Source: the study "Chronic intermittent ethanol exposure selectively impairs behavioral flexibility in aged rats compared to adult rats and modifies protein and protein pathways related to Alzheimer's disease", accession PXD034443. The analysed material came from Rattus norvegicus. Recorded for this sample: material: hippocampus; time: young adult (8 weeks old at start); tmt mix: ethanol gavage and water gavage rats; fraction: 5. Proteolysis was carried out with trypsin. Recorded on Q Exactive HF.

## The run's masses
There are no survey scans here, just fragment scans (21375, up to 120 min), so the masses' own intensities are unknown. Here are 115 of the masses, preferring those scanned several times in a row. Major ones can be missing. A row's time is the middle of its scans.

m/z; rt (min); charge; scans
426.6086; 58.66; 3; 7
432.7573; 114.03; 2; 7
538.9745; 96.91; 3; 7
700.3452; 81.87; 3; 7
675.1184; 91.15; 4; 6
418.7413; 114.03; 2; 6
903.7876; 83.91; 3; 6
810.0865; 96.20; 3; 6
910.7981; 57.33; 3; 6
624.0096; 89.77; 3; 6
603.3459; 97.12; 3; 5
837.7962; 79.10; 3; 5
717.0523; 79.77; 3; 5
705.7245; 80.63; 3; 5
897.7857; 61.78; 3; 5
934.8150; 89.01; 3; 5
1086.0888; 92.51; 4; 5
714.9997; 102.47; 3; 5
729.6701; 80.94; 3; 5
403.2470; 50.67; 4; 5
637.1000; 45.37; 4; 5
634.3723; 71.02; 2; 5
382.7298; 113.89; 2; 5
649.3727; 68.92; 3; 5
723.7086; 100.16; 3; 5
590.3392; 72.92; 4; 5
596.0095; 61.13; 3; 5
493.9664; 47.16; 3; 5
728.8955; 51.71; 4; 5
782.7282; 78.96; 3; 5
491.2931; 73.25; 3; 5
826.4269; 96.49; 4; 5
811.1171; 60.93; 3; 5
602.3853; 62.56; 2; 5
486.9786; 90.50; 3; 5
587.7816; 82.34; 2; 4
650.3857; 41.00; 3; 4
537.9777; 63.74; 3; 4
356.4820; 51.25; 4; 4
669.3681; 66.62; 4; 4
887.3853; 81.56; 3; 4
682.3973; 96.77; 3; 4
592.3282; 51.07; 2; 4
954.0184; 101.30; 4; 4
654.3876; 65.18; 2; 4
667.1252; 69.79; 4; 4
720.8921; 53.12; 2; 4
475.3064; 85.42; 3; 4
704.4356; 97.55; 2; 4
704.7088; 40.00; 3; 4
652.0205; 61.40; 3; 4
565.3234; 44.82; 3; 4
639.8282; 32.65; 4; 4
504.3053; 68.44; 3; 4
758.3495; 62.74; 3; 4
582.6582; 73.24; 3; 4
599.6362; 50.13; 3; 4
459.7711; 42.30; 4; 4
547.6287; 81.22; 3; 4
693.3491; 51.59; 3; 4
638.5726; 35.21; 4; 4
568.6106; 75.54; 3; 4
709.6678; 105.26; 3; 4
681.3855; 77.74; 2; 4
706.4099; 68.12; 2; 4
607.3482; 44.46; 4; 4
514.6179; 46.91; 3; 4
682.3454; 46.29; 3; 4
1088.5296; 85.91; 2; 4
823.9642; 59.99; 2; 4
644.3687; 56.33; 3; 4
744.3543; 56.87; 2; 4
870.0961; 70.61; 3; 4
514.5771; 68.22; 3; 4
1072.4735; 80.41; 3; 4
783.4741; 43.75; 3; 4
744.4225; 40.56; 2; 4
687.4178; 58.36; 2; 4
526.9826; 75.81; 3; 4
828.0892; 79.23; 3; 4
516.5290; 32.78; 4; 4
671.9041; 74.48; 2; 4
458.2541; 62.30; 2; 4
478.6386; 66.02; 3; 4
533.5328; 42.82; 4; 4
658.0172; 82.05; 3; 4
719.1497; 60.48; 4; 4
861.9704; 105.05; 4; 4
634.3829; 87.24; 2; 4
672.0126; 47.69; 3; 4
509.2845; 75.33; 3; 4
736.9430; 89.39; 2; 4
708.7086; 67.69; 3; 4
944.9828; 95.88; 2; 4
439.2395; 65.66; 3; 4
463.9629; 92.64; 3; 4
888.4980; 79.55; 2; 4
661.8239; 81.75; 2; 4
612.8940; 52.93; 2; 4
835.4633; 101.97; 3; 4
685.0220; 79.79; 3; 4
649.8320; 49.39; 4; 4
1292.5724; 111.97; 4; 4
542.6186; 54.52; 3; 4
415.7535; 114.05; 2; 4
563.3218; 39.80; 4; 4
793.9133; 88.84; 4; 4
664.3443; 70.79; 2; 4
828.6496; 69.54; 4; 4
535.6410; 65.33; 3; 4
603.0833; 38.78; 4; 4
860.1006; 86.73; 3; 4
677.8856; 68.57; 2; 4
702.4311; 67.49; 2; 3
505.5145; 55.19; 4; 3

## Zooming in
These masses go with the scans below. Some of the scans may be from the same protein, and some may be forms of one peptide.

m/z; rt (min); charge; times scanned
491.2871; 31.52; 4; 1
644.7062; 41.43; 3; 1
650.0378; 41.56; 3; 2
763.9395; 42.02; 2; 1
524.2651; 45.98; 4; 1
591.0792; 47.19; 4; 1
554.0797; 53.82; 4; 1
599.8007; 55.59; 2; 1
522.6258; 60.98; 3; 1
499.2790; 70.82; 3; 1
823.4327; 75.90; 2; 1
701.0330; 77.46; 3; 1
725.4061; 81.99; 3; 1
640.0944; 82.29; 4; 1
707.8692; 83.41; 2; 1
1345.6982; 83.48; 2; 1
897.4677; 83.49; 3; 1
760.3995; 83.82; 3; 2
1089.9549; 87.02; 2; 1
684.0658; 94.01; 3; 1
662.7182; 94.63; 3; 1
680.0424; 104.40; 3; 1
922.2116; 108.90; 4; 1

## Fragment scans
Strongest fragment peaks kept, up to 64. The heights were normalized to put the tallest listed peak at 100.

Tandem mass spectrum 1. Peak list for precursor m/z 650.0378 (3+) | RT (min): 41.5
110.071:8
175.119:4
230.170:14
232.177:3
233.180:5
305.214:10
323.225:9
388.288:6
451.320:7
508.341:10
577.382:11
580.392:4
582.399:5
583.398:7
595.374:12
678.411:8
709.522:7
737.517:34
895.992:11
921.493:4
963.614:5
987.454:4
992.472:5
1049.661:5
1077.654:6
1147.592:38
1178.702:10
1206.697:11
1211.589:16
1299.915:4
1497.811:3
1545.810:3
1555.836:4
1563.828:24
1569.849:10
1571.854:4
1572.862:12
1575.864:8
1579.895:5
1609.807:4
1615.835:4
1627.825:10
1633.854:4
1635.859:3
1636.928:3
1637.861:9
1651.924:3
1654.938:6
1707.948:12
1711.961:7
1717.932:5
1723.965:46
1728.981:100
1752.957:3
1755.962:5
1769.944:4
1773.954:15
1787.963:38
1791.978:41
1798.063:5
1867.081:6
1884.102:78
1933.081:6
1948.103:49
Matched peaks: 451.320 is y1 | 508.341 is y2 | 595.374 is y3 | 1211.589 is y8 | 737.517 is b1 | 963.614 is b3 | 1077.654 is b4 | 1206.697 is b5 | 678.411 is y4-CH4SO | 921.493 is y6-CH4SO | 1147.592 is y8-CH4SO | 709.522 is a1 | 1049.661 is a4 | 1178.702 is a5 | 1948.103 is parent | 305.214 is whole tag
Call: (+304.21)-K(+304.21)PENEM(+15.99)SGK(+304.21)
Confidence in the match: 90%

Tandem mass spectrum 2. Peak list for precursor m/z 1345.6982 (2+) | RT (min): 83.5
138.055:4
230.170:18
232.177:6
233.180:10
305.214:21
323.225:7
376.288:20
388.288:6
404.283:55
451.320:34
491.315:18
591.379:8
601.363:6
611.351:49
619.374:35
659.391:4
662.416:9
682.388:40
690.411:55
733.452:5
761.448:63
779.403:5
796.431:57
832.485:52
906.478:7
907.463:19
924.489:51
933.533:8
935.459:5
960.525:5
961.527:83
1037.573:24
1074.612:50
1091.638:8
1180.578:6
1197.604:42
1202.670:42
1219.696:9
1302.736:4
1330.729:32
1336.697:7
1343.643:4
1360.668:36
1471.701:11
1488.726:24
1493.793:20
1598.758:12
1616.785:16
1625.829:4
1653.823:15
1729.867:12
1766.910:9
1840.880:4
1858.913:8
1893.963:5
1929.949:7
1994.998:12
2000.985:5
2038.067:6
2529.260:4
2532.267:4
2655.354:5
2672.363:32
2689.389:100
Matched peaks: 451.320 is y1 | 611.351 is y2 | 682.388 is y3 | 796.431 is y4 | 924.489 is y5 | 1037.573 is y6 | 1197.604 is y7 | 1360.668 is y8 | 1488.726 is y9 | 1616.785 is y10 | 1729.867 is y11 | 1858.913 is y12 | 1929.949 is y13 | 2000.985 is y14 | 404.283 is b1 | 491.315 is b2 | 619.374 is b3 | 690.411 is b4 | 761.448 is b5 | 832.485 is b6 | 961.527 is b7 | 1074.612 is b8 | 1202.670 is b9 | 1330.729 is b10 | 1493.793 is b11 | 1653.823 is b12 | 1766.910 is b13 | 779.403 is y4-NH3 | 907.463 is y5-NH3 | 1180.578 is y7-NH3 | 1343.643 is y8-NH3 | 1471.701 is y9-NH3 | 601.363 is b3-H2O | 376.288 is a1 | 591.379 is a3 | 662.416 is a4 | 733.452 is a5 | 933.533 is a7 | 1302.736 is a10 | 1625.829 is a12 | 1336.697 is parent-H2O²⁺ | 305.214 is whole tag
Call: (+304.21)-VSQAAAELQQYC(+57.02)IQNAC(+57.02)K(+304.21)
Confidence in the match: 99%

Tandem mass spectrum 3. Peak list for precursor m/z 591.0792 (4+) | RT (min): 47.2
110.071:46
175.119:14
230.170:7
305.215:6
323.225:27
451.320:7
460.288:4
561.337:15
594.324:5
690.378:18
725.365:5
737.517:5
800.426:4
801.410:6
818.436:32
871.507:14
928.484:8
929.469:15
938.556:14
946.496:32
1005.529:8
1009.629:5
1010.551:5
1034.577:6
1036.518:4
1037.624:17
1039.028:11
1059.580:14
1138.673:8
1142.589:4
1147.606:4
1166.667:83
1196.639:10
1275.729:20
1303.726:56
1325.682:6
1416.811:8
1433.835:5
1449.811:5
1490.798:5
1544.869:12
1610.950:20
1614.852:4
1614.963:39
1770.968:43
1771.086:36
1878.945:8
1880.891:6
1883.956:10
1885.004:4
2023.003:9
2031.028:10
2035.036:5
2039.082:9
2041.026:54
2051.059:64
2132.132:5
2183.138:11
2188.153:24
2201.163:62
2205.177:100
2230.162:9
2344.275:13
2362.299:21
Matched peaks: -
Call: none found

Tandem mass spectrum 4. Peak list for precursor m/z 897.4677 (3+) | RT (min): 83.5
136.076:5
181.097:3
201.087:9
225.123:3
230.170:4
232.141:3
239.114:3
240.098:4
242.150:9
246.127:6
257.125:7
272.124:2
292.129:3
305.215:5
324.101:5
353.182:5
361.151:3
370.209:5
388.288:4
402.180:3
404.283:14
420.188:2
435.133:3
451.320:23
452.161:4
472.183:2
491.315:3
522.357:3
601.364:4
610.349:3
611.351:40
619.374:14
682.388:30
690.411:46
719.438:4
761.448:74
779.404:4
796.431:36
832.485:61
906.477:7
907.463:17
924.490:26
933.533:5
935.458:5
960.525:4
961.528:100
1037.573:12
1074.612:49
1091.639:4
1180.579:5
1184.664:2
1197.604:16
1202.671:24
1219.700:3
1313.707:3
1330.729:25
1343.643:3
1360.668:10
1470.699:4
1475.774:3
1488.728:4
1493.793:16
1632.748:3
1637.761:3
Same neutral mass as scan 2, in a different charge state and at about the same time. Shared peaks include that scan's y2, y3, y4, y5, y6, y7, y8 and y9.
Matched peaks: 451.320 is y1 | 611.351 is y2 | 682.388 is y3 | 796.431 is y4 | 924.490 is y5 | 1037.573 is y6 | 1197.604 is y7 | 1360.668 is y8 | 1488.728 is y9 | 404.283 is b1 | 491.315 is b2 | 619.374 is b3 | 690.411 is b4 | 761.448 is b5 | 832.485 is b6 | 961.528 is b7 | 1074.612 is b8 | 1202.671 is b9 | 1330.729 is b10 | 1493.793 is b11 | 779.404 is y4-NH3 | 907.463 is y5-NH3 | 1180.579 is y7-NH3 | 1343.643 is y8-NH3 | 601.364 is b3-H2O | 1184.664 is b9-H2O | 1313.707 is b10-NH3 | 1475.774 is b11-H2O | 933.533 is a7 | 201.087 is internal-AE | 242.150 is internal-LQ | 257.125 is internal-QQ | 272.124 is internal-AAE | 292.129 is internal-QY | 324.101 is internal-YC(+57.02) | 370.209 is internal-LQQ | 402.180 is internal-C(+57.02)IQ | 420.188 is internal-QQY | 452.161 is internal-QYC(+57.02) | 136.076 is Imm-Y | 305.215 is whole tag
Call: (+304.21)-VSQAAAELQQYC(+57.02)IQNAC(+57.02)K(+304.21)
Confidence in the match: 99%

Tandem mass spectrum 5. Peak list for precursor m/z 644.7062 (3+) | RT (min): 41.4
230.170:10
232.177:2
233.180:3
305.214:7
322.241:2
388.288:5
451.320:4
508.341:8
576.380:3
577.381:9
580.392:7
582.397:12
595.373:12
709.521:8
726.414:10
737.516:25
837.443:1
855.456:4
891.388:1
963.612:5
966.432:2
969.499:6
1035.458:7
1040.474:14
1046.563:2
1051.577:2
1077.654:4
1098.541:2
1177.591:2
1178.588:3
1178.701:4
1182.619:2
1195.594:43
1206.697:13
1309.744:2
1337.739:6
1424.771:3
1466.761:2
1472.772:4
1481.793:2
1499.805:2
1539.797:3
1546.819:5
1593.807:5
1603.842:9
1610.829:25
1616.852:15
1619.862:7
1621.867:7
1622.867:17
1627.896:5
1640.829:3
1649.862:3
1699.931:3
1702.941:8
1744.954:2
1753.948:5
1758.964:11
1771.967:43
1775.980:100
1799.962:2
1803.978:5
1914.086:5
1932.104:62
Compared with scan 1, this peptide measures about 15.99 Da lighter. Shared peaks include scan 1's b1, b3, b4, b5, y1, y2 and y3. Shifted by that mass: that scan's y8 to 1195.594.
Matched peaks: 451.320 is y1 | 508.341 is y2 | 595.373 is y3 | 726.414 is y4 | 855.456 is y5 | 969.499 is y6 | 1098.541 is y7 | 1195.594 is y8 | 737.516 is b1 | 963.612 is b3 | 1077.654 is b4 | 1206.697 is b5 | 1337.739 is b6 | 1424.771 is b7 | 1481.793 is b8 | 837.443 is y5-H2O | 1177.591 is y8-H2O | 709.521 is a1 | 1178.701 is a5 | 1309.744 is a6 | 1932.104 is parent | 305.214 is whole tag | 1178.588 is y8-H2O 13C
Call: (+304.21)-K(+304.21)PENEMSGK(+304.21)
Confidence in the match: 99%

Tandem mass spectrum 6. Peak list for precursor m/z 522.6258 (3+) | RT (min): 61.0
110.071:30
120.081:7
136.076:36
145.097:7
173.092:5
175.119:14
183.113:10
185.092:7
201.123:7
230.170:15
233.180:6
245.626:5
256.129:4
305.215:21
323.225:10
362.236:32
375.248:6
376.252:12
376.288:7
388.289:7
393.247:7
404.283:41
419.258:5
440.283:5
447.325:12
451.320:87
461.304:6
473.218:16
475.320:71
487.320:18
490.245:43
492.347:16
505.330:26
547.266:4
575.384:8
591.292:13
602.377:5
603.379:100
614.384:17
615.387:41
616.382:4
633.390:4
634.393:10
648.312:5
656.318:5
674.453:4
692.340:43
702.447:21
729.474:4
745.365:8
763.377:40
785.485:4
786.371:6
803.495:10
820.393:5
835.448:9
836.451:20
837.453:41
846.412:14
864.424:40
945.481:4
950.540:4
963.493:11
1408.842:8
Matched peaks: 175.119 is y1 | 490.245 is y4 | 245.626 is y4²⁺ | 591.292 is y5 | 692.340 is y6 | 763.377 is y7 | 864.424 is y8 | 963.493 is y9 | 362.236 is b1 | 475.320 is b2 | 603.379 is b3 | 702.447 is b4 | 803.495 is b5 | 473.218 is y4-NH3 | 745.365 is y7-H2O | 846.412 is y8-H2O | 945.481 is y9-H2O | 785.485 is b5-H2O | 447.325 is a2 | 575.384 is a3 | 674.453 is a4 | 145.097 is internal-TA-CO | 173.092 is internal-TA | 183.113 is internal-VT-H2O | 185.092 is internal-PS | 201.123 is internal-VT | 305.215 is whole tag
Call: (+304.21)-GIQVTATTPSMR
Confidence in the match: 99%

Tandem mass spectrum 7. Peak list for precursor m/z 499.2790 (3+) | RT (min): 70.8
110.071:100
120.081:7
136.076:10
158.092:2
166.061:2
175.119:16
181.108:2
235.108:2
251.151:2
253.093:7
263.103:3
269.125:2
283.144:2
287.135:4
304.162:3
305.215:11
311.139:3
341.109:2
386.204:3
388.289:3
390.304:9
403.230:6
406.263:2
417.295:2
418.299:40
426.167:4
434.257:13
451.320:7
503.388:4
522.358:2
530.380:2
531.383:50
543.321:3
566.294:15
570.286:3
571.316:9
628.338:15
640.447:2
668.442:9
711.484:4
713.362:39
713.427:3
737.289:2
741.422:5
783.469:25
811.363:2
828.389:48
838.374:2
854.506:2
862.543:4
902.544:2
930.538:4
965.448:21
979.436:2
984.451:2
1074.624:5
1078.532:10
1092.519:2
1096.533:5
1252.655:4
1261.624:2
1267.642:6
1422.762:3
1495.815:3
Matched peaks: 175.119 is y1 | 304.162 is y2 | 403.230 is y3 | 566.294 is y4 | 713.362 is y5 | 828.389 is y6 | 965.448 is y7 | 1078.532 is y8 | 418.299 is b1 | 531.383 is b2 | 668.442 is b3 | 783.469 is b4 | 930.538 is b5 | 158.092 is y1-NH3 | 287.135 is y2-NH3 | 386.204 is y3-NH3 | 811.363 is y6-NH3 | 390.304 is a1 | 503.388 is a2 | 640.447 is a3 | 902.544 is a5 | 1495.815 is parent | 235.108 is internal-DF-CO | 251.151 is internal-LH | 253.093 is internal-HD | 263.103 is internal-DF | 283.144 is internal-FY-CO | 311.139 is internal-FY | 426.167 is internal-DFY | 110.071 is Imm-H | 120.081 is Imm-F | 136.076 is Imm-Y | 305.215 is whole tag
Call: (+304.21)-ILHDFYVER
Confidence in the match: 99%

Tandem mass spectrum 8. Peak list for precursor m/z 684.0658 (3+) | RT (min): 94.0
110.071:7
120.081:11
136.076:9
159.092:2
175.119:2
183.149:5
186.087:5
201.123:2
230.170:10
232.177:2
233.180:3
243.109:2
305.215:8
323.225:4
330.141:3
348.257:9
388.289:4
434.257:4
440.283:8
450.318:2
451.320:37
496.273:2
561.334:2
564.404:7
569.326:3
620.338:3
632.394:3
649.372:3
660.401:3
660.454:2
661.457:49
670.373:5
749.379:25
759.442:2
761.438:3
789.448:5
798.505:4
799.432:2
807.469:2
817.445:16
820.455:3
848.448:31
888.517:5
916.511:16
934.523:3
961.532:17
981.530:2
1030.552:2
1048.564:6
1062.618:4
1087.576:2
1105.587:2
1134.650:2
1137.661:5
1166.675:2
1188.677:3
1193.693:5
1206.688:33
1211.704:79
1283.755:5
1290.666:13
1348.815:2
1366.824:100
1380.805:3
Matched peaks: 451.320 is y1 | 564.404 is y2 | 661.457 is y3 | 434.257 is b1 | 620.338 is b2 | 749.379 is b3 | 848.448 is b4 | 961.532 is b5 | 1048.564 is b6 | 1105.587 is b7 | 1290.666 is b9 | 1030.552 is b6-H2O | 1087.576 is b7-H2O | 820.455 is a4 | 243.109 is internal-GQG | 330.141 is internal-SGQG | 159.092 is Imm-W | 305.215 is whole tag
Call: (+304.21)-EWEVLSGQGVPLK(+304.21)
Confidence in the match: 99%

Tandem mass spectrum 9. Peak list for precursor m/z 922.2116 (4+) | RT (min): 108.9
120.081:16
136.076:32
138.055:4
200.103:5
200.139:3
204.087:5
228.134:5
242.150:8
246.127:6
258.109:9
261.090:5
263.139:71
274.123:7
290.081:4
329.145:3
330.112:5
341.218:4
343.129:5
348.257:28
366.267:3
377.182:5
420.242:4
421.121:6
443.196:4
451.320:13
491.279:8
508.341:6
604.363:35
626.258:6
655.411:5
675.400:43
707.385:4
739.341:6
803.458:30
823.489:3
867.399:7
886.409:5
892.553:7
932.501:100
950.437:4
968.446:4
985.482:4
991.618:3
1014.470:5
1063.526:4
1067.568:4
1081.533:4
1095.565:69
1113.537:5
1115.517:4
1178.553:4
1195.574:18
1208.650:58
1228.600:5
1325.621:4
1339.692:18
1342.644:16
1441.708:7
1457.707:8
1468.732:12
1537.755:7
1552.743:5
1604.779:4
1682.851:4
Matched peaks: 263.139 is y2 | 377.182 is y3 | 1457.707 is y12 | 1604.779 is y13 | 420.242 is b1 | 491.279 is b2 | 604.363 is b3 | 675.400 is b4 | 803.458 is b5 | 932.501 is b6 | 1095.565 is b7 | 1208.650 is b8 | 1339.692 is b9 | 1468.732 is b10 | 1228.600 is y10-NH3 | 1342.644 is y11-H2O | 1067.568 is a7 | 200.103 is internal-AQ | 200.139 is internal-QV-CO | 228.134 is internal-QV | 242.150 is internal-IQ | 246.127 is internal-C(+57.02)I-CO | 258.109 is internal-QE | 261.090 is internal-ME | 274.123 is internal-C(+57.02)I | 290.081 is internal-EC(+57.02) | 329.145 is internal-AQE | 341.218 is internal-IQV | 421.121 is internal-MEC(+57.02) | 626.258 is internal-PDEFH | 739.341 is internal-PDEFHL | 120.081 is Imm-F | 136.076 is Imm-Y
Call: (+304.21)-DALAQEYLMEC(+57.02)IIQVFPDEFHLQTLNPF
Confidence in the match: 99%

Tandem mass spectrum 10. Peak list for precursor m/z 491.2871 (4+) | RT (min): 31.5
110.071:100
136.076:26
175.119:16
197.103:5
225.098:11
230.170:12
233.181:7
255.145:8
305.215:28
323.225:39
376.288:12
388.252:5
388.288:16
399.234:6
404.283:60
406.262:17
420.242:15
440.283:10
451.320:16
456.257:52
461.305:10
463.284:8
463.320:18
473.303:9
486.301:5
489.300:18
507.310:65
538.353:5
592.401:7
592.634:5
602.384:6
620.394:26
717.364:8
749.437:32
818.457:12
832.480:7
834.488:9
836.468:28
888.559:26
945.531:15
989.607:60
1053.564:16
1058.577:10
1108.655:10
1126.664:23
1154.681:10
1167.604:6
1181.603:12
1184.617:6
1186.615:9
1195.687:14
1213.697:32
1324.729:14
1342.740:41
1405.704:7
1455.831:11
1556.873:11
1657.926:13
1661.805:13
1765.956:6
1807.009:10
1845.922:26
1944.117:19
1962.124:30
Matched peaks: 175.119 is y1 | 456.257 is y4 | 888.559 is y5 | 989.607 is y6 | 1126.664 is y7 | 1213.697 is y8 | 1342.740 is y9 | 1455.831 is y10 | 1556.873 is y11 | 406.262 is b1 | 507.310 is b2 | 620.394 is b3 | 749.437 is b4 | 836.468 is b5 | 255.145 is y2-NH3 | 486.301 is y6-H2O²⁺ | 1108.655 is y7-H2O | 1195.687 is y8-H2O | 1324.729 is y9-H2O | 489.300 is b2-H2O | 602.384 is b3-H2O | 818.457 is b5-H2O | 592.401 is a3 | 1962.124 is parent | 197.103 is internal-SH-CO | 225.098 is internal-SH | 110.071 is Imm-H | 305.215 is whole tag
Call: (+304.21)-TTIESHTK(+304.21)PSPR
Confidence in the match: 99%

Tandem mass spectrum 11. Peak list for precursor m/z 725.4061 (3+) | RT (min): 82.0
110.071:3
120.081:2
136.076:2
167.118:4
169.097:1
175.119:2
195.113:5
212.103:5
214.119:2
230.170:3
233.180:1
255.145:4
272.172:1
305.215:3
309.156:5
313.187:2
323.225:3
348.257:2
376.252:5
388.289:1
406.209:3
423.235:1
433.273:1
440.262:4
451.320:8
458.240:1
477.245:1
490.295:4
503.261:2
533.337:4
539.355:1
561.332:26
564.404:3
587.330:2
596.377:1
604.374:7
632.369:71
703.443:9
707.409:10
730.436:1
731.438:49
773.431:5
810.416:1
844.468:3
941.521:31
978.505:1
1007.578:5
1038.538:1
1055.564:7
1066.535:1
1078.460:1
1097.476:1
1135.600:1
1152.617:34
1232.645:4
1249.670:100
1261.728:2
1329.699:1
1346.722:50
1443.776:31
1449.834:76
Matched peaks: 175.119 is y1 | 272.172 is y2 | 440.262 is y4 | 587.330 is y5 | 773.431 is y7 | 844.468 is y8 | 941.521 is y9 | 1055.564 is y10 | 1152.617 is y11 | 1249.670 is y12 | 1346.722 is y13 | 1443.776 is y14 | 376.252 is b1 | 433.273 is b2 | 490.295 is b3 | 561.332 is b4 | 632.369 is b5 | 731.438 is b6 | 255.145 is y2-NH3 | 423.235 is y4-NH3 | 1038.538 is y10-NH3 | 1135.600 is y11-NH3 | 1232.645 is y12-NH3 | 1329.699 is y13-NH3 | 348.257 is a1 | 533.337 is a4 | 604.374 is a5 | 703.443 is a6 | 167.118 is internal-PP-CO | 169.097 is internal-PA | 195.113 is internal-PP | 212.103 is internal-PN | 309.156 is internal-PPN | 406.209 is internal-PPPN | 477.245 is internal-PPNPA | 503.261 is internal-PPPPN | 120.081 is Imm-F | 305.215 is whole tag
Call: (+304.21)-AGGAAVPPPPNPAVSFPAPR
Confidence in the match: 99%

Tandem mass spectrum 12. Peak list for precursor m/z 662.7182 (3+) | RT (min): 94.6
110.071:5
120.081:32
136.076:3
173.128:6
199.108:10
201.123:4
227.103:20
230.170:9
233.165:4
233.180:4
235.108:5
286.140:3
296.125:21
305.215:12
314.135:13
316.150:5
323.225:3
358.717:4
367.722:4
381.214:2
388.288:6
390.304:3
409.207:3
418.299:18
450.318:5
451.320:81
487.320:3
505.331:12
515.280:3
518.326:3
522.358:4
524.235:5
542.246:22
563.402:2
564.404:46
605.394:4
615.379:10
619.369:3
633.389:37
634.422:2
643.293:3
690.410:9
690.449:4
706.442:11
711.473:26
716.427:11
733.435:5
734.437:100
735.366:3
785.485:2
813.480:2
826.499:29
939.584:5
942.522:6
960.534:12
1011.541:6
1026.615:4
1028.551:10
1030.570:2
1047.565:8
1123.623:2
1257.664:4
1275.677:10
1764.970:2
Matched peaks: 451.320 is y1 | 564.404 is y2 | 711.473 is y3 | 826.499 is y4 | 939.584 is y5 | 1026.615 is y6 | 418.299 is b1 | 505.331 is b2 | 633.389 is b3 | 734.437 is b4 | 960.534 is b6 | 1047.565 is b7 | 1275.677 is b9 | 487.320 is b2-H2O | 615.379 is b3-H2O | 716.427 is b4-H2O | 813.480 is b5-H2O | 942.522 is b6-H2O | 1257.664 is b9-H2O | 390.304 is a1 | 605.394 is a3 | 706.442 is a4 | 173.128 is internal-SL-CO | 199.108 is internal-TP | 201.123 is internal-SL | 227.103 is internal-PE | 296.125 is internal-PES-H2O | 314.135 is internal-PES | 316.150 is internal-SLD | 542.246 is internal-PESLD | 120.081 is Imm-F | 305.215 is whole tag
Call: (+304.21)-LSQTPESLDFLK(+304.21)
Confidence in the match: 99%

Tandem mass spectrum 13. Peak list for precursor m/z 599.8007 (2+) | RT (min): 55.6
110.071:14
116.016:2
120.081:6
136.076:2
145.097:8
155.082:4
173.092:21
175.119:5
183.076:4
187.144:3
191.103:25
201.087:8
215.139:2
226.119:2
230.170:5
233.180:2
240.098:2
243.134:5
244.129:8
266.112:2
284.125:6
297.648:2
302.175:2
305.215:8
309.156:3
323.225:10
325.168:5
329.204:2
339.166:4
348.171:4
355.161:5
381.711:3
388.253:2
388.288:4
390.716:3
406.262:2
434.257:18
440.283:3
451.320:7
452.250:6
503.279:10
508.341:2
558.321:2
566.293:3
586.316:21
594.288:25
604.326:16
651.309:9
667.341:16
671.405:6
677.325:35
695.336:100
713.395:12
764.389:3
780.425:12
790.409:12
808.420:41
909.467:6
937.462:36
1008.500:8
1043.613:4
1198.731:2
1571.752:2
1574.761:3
Matched peaks: 191.103 is y2 | 434.257 is b1 | 594.288 is b2 | 695.336 is b3 | 808.420 is b4 | 937.462 is b5 | 1008.500 is b6 | 173.092 is y2-H2O | 244.129 is y3-H2O | 677.325 is b3-H2O | 790.409 is b4-H2O | 406.262 is a1 | 566.293 is a2 | 667.341 is a3 | 780.425 is a4 | 909.467 is a5 | 183.076 is internal-EA-H2O | 187.144 is internal-TI-CO | 201.087 is internal-EA | 215.139 is internal-TI | 243.134 is internal-IE | 305.215 is whole tag
Call: (+304.21)-EC(+57.02)TIEATA
Confidence in the match: 99%

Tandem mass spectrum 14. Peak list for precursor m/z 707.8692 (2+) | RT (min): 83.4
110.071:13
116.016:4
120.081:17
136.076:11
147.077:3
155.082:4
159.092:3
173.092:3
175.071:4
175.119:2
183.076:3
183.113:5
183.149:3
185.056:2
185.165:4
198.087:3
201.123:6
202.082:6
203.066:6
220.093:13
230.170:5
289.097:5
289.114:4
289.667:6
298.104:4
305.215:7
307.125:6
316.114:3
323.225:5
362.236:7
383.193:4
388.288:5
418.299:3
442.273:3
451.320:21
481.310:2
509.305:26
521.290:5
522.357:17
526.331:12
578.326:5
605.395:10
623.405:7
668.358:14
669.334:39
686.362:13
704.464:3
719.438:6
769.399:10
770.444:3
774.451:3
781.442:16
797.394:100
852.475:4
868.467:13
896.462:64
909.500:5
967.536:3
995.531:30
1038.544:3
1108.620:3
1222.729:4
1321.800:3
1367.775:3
Matched peaks: 220.093 is y2 | 307.125 is y3 | 362.236 is b1 | 509.305 is b2 | 669.334 is b3 | 797.394 is b4 | 896.462 is b5 | 995.531 is b6 | 1108.620 is b7 | 202.082 is y2-H2O | 203.066 is y2-NH3 | 289.114 is y3-H2O | 481.310 is a2 | 769.399 is a4 | 868.467 is a5 | 967.536 is a6 | 147.077 is internal-SS-CO | 175.071 is internal-SS | 183.113 is internal-IS-H2O | 201.123 is internal-IS | 289.097 is internal-C(+57.02)Q | 120.081 is Imm-F | 305.215 is whole tag
Call: (+304.21)-GFC(+57.02)QVVISSN
Confidence in the match: 99%

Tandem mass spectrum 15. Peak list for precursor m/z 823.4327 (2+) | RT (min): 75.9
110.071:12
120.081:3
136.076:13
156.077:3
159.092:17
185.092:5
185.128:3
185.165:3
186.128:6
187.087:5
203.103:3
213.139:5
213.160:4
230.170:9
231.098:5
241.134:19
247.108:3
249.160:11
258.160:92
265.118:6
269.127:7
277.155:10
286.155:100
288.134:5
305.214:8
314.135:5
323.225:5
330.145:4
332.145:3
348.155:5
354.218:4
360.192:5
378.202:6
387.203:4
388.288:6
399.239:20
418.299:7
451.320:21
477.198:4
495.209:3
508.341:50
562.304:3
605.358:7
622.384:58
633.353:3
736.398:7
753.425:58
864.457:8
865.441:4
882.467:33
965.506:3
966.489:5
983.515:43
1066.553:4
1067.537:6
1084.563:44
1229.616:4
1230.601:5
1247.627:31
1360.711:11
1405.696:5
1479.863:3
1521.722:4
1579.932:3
Matched peaks: 451.320 is y1 | 508.341 is y2 | 622.384 is y3 | 753.425 is y4 | 882.467 is y5 | 983.515 is y6 | 1084.563 is y7 | 1247.627 is y8 | 1360.711 is y9 | 286.155 is b2 | 399.239 is b3 | 562.304 is b4 | 605.358 is y3-NH3 | 736.398 is y4-NH3 | 864.457 is y5-H2O | 865.441 is y5-NH3 | 965.506 is y6-H2O | 966.489 is y6-NH3 | 1066.553 is y7-H2O | 1067.537 is y7-NH3 | 1229.616 is y8-H2O | 1230.601 is y8-NH3 | 258.160 is a2 | 185.092 is internal-TT-H2O | 185.165 is internal-VI-CO | 203.103 is internal-TT | 213.160 is internal-VI | 231.098 is internal-TE | 247.108 is internal-YT-H2O | 249.160 is internal-IY-CO | 265.118 is internal-YT | 277.155 is internal-IY | 314.135 is internal-TTE-H2O | 332.145 is internal-TTE | 360.192 is internal-IYT-H2O | 378.202 is internal-IYT | 495.209 is internal-YTTE | 136.076 is Imm-Y | 159.092 is Imm-W | 305.214 is whole tag
Call: WVIYTTEMNGK(+304.21)
Confidence in the match: 99%

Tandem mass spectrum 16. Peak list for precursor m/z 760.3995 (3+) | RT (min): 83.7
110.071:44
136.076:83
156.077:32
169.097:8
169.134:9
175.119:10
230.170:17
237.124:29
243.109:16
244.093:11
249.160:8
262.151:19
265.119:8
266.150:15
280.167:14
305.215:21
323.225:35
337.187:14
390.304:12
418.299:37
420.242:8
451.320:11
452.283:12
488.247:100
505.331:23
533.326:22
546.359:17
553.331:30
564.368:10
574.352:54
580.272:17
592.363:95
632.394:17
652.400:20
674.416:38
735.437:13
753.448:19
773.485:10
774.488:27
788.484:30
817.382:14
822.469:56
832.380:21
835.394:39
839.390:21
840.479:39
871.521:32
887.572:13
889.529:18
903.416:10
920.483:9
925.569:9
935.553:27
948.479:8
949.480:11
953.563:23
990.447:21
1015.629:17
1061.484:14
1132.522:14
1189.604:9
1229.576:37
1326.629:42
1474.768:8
Matched peaks: 175.119 is y1 | 262.151 is y2 | 488.247 is y4 | 832.380 is y8 | 903.416 is y9 | 990.447 is y10 | 1061.484 is y11 | 1132.522 is y12 | 1229.576 is y13 | 1326.629 is y14 | 452.283 is b1 | 553.331 is b2 | 652.400 is b3 | 753.448 is b4 | 840.479 is b5 | 953.563 is b6 | 735.437 is b4-H2O | 822.469 is b5-H2O | 935.553 is b6-H2O | 925.569 is a6 | 266.150 is internal-PPA | 337.187 is internal-PPAA | 305.215 is whole tag
Call: (+304.21)-FTVTSLPPAASAASADPESR
Confidence in the match: 99%

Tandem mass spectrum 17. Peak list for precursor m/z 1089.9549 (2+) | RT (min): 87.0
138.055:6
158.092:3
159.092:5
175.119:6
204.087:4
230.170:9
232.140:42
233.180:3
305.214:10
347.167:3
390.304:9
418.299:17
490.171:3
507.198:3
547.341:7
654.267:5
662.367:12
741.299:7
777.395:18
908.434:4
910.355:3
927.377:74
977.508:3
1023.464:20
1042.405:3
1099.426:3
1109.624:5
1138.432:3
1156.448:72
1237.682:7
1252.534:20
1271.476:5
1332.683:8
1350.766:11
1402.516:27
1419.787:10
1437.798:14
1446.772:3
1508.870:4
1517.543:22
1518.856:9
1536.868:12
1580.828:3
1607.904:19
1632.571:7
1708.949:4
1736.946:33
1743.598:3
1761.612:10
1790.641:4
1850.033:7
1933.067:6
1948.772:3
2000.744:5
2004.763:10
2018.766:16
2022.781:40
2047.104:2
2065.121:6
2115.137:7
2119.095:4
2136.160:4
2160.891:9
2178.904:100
Matched peaks: 175.119 is y1 | 232.140 is y2 | 347.167 is y3 | 507.198 is y4 | 654.267 is y5 | 741.299 is y6 | 927.377 is y7 | 1042.405 is y8 | 1099.426 is y9 | 1156.448 is y10 | 1271.476 is y11 | 1402.516 is y12 | 1517.543 is y13 | 1632.571 is y14 | 1761.612 is y15 | 418.299 is b1 | 547.341 is b2 | 662.367 is b3 | 777.395 is b4 | 908.434 is b5 | 1023.464 is b6 | 1252.534 is b9 | 158.092 is y1-NH3 | 490.171 is y4-NH3 | 910.355 is y7-NH3 | 1138.432 is y10-H2O | 1743.598 is y15-H2O | 390.304 is a1 | 2178.904 is parent | 159.092 is Imm-W | 305.214 is whole tag
Call: (+304.21)-IEDDMDGGDWSFC(+57.02)DGR
Confidence in the match: 99%

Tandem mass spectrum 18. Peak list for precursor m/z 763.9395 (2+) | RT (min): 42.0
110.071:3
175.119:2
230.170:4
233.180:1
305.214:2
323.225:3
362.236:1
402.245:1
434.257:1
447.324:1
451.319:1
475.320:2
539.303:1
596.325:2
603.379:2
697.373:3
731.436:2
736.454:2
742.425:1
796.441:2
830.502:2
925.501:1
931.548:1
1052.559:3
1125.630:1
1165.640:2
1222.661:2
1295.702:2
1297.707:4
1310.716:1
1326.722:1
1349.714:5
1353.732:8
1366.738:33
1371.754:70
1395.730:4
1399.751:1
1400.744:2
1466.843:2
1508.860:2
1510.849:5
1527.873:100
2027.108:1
Matched peaks: 175.119 is y1 | 402.245 is y4 | 539.303 is y5 | 596.325 is y6 | 697.373 is y7 | 796.441 is y8 | 1052.559 is y10 | 1165.640 is y11 | 362.236 is b1 | 475.320 is b2 | 603.379 is b3 | 731.436 is b4 | 830.502 is b5 | 931.548 is b6 | 1125.630 is b8 | 447.324 is a2 | 110.071 is Imm-H | 305.214 is whole tag
Call: (+304.21)-GLQQVTGHGGLR
Confidence in the match: 90%

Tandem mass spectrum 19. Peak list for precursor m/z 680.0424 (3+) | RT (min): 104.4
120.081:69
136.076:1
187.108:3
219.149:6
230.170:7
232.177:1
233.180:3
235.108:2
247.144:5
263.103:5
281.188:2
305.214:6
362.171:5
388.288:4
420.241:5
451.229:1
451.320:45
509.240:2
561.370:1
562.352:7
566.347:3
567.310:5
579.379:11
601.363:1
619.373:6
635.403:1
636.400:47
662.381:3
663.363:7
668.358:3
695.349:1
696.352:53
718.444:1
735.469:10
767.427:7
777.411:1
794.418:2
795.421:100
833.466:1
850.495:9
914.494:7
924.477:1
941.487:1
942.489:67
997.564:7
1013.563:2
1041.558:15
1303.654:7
Matched peaks: 451.320 is y1 | 579.379 is y2 | 636.400 is y3 | 735.469 is y4 | 850.495 is y5 | 997.564 is y6 | 420.241 is b1 | 567.310 is b2 | 696.352 is b3 | 795.421 is b4 | 942.489 is b5 | 1041.558 is b6 | 1303.654 is b8 | 561.370 is y2-H2O | 562.352 is y2-NH3 | 619.373 is y3-NH3 | 718.444 is y4-NH3 | 833.466 is y5-NH3 | 777.411 is b4-H2O | 924.477 is b5-H2O | 668.358 is a3 | 767.427 is a4 | 914.494 is a5 | 1013.563 is a6 | 219.149 is internal-VF-CO | 235.108 is internal-FD-CO | 247.144 is internal-VF | 263.103 is internal-FD | 362.171 is internal-VFD | 509.240 is internal-FVFD | 120.081 is Imm-F | 305.214 is whole tag
Call: (+304.21)-DFEVFVFDVGQK(+304.21)
Confidence in the match: 99%

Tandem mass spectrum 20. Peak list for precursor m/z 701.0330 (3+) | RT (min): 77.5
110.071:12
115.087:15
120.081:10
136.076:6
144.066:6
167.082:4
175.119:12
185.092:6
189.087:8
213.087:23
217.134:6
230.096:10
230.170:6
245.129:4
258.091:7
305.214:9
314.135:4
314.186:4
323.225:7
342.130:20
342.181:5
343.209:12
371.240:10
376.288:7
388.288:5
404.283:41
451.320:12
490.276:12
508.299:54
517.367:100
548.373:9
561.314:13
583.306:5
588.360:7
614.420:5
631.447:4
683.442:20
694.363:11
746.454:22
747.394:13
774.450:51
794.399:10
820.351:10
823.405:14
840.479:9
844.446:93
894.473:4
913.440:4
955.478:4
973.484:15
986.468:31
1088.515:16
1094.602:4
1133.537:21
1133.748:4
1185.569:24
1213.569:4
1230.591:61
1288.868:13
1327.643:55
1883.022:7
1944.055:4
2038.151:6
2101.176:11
Matched peaks: 175.119 is y1 | 371.240 is y3 | 508.299 is y4 | 694.363 is y6 | 823.405 is y7 | 986.468 is y8 | 1133.537 is y9 | 1230.591 is y10 | 1327.643 is y11 | 404.283 is b1 | 517.367 is b2 | 614.420 is b3 | 774.450 is b4 | 1213.569 is y10-NH3 | 376.288 is a1 | 746.454 is a4 | 217.134 is internal-PF-CO | 230.096 is internal-PC(+57.02)-CO | 245.129 is internal-PF | 258.091 is internal-PC(+57.02) | 342.181 is internal-PPF | 110.071 is Imm-H | 120.081 is Imm-F | 136.076 is Imm-Y | 305.214 is whole tag
Call: (+304.21)-VIPC(+57.02)PPFYEADHPVR
Confidence in the match: 99%

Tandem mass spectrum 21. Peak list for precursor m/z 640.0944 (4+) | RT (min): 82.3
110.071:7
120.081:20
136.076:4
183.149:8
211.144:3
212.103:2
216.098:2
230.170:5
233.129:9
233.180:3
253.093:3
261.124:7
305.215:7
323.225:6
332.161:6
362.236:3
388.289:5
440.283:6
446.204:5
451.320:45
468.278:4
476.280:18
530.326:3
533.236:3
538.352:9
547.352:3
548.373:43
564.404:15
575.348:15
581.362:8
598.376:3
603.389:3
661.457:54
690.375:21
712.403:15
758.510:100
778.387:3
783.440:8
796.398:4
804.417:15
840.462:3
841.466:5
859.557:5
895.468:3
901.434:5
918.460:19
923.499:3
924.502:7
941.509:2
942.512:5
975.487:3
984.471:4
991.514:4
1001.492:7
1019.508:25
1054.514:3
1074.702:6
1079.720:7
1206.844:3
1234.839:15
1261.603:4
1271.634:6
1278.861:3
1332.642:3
Matched peaks: 451.320 is y1 | 564.404 is y2 | 661.457 is y3 | 758.510 is y4 | 859.557 is y5 | 362.236 is b1 | 476.280 is b2 | 575.348 is b3 | 690.375 is b4 | 804.417 is b5 | 918.460 is b6 | 1019.508 is b7 | 712.403 is y10-H2O²⁺ | 901.434 is b6-NH3 | 1001.492 is b7-H2O | 1261.603 is b9-H2O | 1332.642 is b10-H2O | 547.352 is a3 | 991.514 is a7 | 183.149 is internal-PI-CO | 211.144 is internal-PI | 216.098 is internal-NT | 233.129 is internal-PY-CO | 261.124 is internal-PY | 332.161 is internal-PYA | 446.204 is internal-PYAN | 533.236 is internal-PYANS | 120.081 is Imm-F | 136.076 is Imm-Y | 305.215 is whole tag
Call: (+304.21)-GNVDNNTPYANSFTPPIK(+304.21)
Confidence in the match: 99%

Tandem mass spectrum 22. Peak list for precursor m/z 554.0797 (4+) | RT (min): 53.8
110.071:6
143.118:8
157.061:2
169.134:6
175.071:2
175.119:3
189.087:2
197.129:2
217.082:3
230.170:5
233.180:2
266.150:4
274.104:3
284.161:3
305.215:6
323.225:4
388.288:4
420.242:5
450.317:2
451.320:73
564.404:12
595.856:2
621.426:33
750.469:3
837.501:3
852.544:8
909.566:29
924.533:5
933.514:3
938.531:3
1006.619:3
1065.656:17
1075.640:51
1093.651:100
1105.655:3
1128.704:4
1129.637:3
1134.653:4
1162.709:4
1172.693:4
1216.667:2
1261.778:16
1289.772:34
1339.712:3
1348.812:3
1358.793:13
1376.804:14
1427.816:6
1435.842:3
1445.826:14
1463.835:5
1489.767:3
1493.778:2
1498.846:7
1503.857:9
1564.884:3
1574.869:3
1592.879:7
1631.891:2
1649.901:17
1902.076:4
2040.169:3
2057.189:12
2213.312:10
Matched peaks: 451.320 is y1 | 564.404 is y2 | 621.426 is y3 | 750.469 is y4 | 837.501 is y5 | 924.533 is y6 | 420.242 is b1 | 852.544 is b2 | 909.566 is b3 | 1006.619 is b4 | 1093.651 is b5 | 595.856 is b6²⁺ | 1289.772 is b7 | 1376.804 is b8 | 1463.835 is b9 | 1592.879 is b10 | 1649.901 is b11 | 1075.640 is b5-H2O | 1172.693 is b6-H2O | 1358.793 is b8-H2O | 1445.826 is b9-H2O | 1574.869 is b10-H2O | 1631.891 is b11-H2O | 1065.656 is a5 | 1261.778 is a7 | 1348.812 is a8 | 1435.842 is a9 | 1564.884 is a10 | 157.061 is internal-SS-H2O | 169.134 is internal-PV-CO | 175.071 is internal-SS | 189.087 is internal-SE-CO | 197.129 is internal-PV | 217.082 is internal-SE | 266.150 is internal-SPV-H2O | 274.104 is internal-SEG | 284.161 is internal-SPV | 305.215 is whole tag
Call: (+304.21)-N(+0.98)K(+304.21)GPSPVSSEGIK(+304.21)
Confidence in the match: 99%

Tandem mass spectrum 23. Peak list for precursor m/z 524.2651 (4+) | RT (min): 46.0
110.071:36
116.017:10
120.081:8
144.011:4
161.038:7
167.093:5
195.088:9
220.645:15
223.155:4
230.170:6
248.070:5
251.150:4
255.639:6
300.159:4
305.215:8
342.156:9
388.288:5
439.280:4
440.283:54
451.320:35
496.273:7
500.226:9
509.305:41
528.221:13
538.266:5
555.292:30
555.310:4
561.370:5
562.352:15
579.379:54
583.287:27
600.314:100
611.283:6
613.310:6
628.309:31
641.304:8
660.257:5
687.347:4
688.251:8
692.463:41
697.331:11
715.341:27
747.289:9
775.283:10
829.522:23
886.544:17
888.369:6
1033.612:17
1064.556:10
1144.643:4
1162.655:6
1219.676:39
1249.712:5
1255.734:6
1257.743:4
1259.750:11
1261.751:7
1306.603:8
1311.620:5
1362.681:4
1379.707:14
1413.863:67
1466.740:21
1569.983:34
Matched peaks: 451.320 is y1 | 579.379 is y2 | 692.463 is y3 | 829.522 is y4 | 886.544 is y5 | 1033.612 is y6 | 1162.655 is y7 | 1219.676 is y8 | 1379.707 is y9 | 1466.740 is y10 | 628.309 is b2 | 715.341 is b3 | 561.370 is y2-H2O | 562.352 is y2-NH3 | 1144.643 is y7-H2O | 1362.681 is y9-NH3 | 697.331 is b3-H2O | 600.314 is a2 | 687.347 is a3 | 167.093 is internal-GH-CO | 195.088 is internal-GH | 223.155 is internal-HI-CO | 248.070 is internal-SC(+57.02) | 251.150 is internal-HI | 342.156 is internal-FGH | 110.071 is Imm-H | 120.081 is Imm-F | 305.215 is whole tag
Call: (+304.21)-C(+57.02)YSC(+57.02)GEFGHIQK(+304.21)
Confidence in the match: 99%

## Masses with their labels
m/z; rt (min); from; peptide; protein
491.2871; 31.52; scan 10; (+304.21)-TTIESHTK(+304.21)PSPR; Nup214
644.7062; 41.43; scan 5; (+304.21)-K(+304.21)PENEMSGK(+304.21); Limch1
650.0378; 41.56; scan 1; (+304.21)-K(+304.21)PENEM(+15.99)SGK(+304.21); Limch1
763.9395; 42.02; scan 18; (+304.21)-GLQQVTGHGGLR; Ndufa12
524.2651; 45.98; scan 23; (+304.21)-C(+57.02)YSC(+57.02)GEFGHIQK(+304.21); Cnbp
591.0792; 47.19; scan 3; unknown; -
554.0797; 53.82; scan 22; (+304.21)-N(+0.98)K(+304.21)GPSPVSSEGIK(+304.21); Slc12a5
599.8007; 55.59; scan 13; (+304.21)-EC(+57.02)TIEATA; Cnbp
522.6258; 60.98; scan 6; (+304.21)-GIQVTATTPSMR; Bltp1
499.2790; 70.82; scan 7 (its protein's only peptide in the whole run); (+304.21)-ILHDFYVER; Rpap3 (rests on one peptide)
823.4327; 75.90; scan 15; WVIYTTEMNGK(+304.21); Ndufa12
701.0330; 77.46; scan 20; (+304.21)-VIPC(+57.02)PPFYEADHPVR; Nup214
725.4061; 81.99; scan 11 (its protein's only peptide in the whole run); (+304.21)-AGGAAVPPPPNPAVSFPAPR; Mal2 (rests on one peptide)
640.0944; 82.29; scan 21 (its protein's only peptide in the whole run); (+304.21)-GNVDNNTPYANSFTPPIK(+304.21); Edil3 (rests on one peptide)
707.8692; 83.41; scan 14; (+304.21)-GFC(+57.02)QVVISSN; Slc12a5
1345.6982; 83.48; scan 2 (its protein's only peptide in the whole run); (+304.21)-VSQAAAELQQYC(+57.02)IQNAC(+57.02)K(+304.21); Guanine nucleotide binding protein gamma 10 subunit (O35358) (rests on one peptide)
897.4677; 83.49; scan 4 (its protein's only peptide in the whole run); (+304.21)-VSQAAAELQQYC(+57.02)IQNAC(+57.02)K(+304.21); Guanine nucleotide binding protein gamma 10 subunit (O35358) (rests on one peptide)
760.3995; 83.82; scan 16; (+304.21)-FTVTSLPPAASAASADPESR; Slc12a5
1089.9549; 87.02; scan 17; (+304.21)-IEDDMDGGDWSFC(+57.02)DGR; Itga6
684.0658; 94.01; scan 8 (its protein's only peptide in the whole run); (+304.21)-EWEVLSGQGVPLK(+304.21); Ccdc141 (rests on one peptide)
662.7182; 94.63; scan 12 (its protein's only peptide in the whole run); (+304.21)-LSQTPESLDFLK(+304.21); Myo1e (rests on one peptide)
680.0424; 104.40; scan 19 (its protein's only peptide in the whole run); (+304.21)-DFEVFVFDVGQK(+304.21); Ctbs (rests on one peptide)
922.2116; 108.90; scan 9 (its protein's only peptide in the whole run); (+304.21)-DALAQEYLMEC(+57.02)IIQVFPDEFHLQTLNPF; Vps35 (rests on one peptide)

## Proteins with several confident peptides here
- Scans 10 and 20: 2 peptides of Nucleoporin 214 (Nup214, D4ACK1). These scans cover residues 228-242 and 915-926 of its 2143 residues.
- Scans 13 and 23: 2 peptides of CCHC-type zinc finger nucleic acid binding protein (Cnbp, P62634). These scans cover residues 119-130 and 170-177 of its 177 residues.
- Scans 14, 16 and 22: 3 peptides of Solute carrier family 12 member 5 (Slc12a5, Q63633). These scans cover residues 5-24, 763-772 and 1041-1053 of its 1139 residues.
- Scans 15 and 18: 2 peptides of NADH dehydrogenase [ubiquinone] 1 alpha subcomplex subunit 12 (Ndufa12, F1LXA0). These scans cover residues 14-25 and 65-75 of its 149 residues.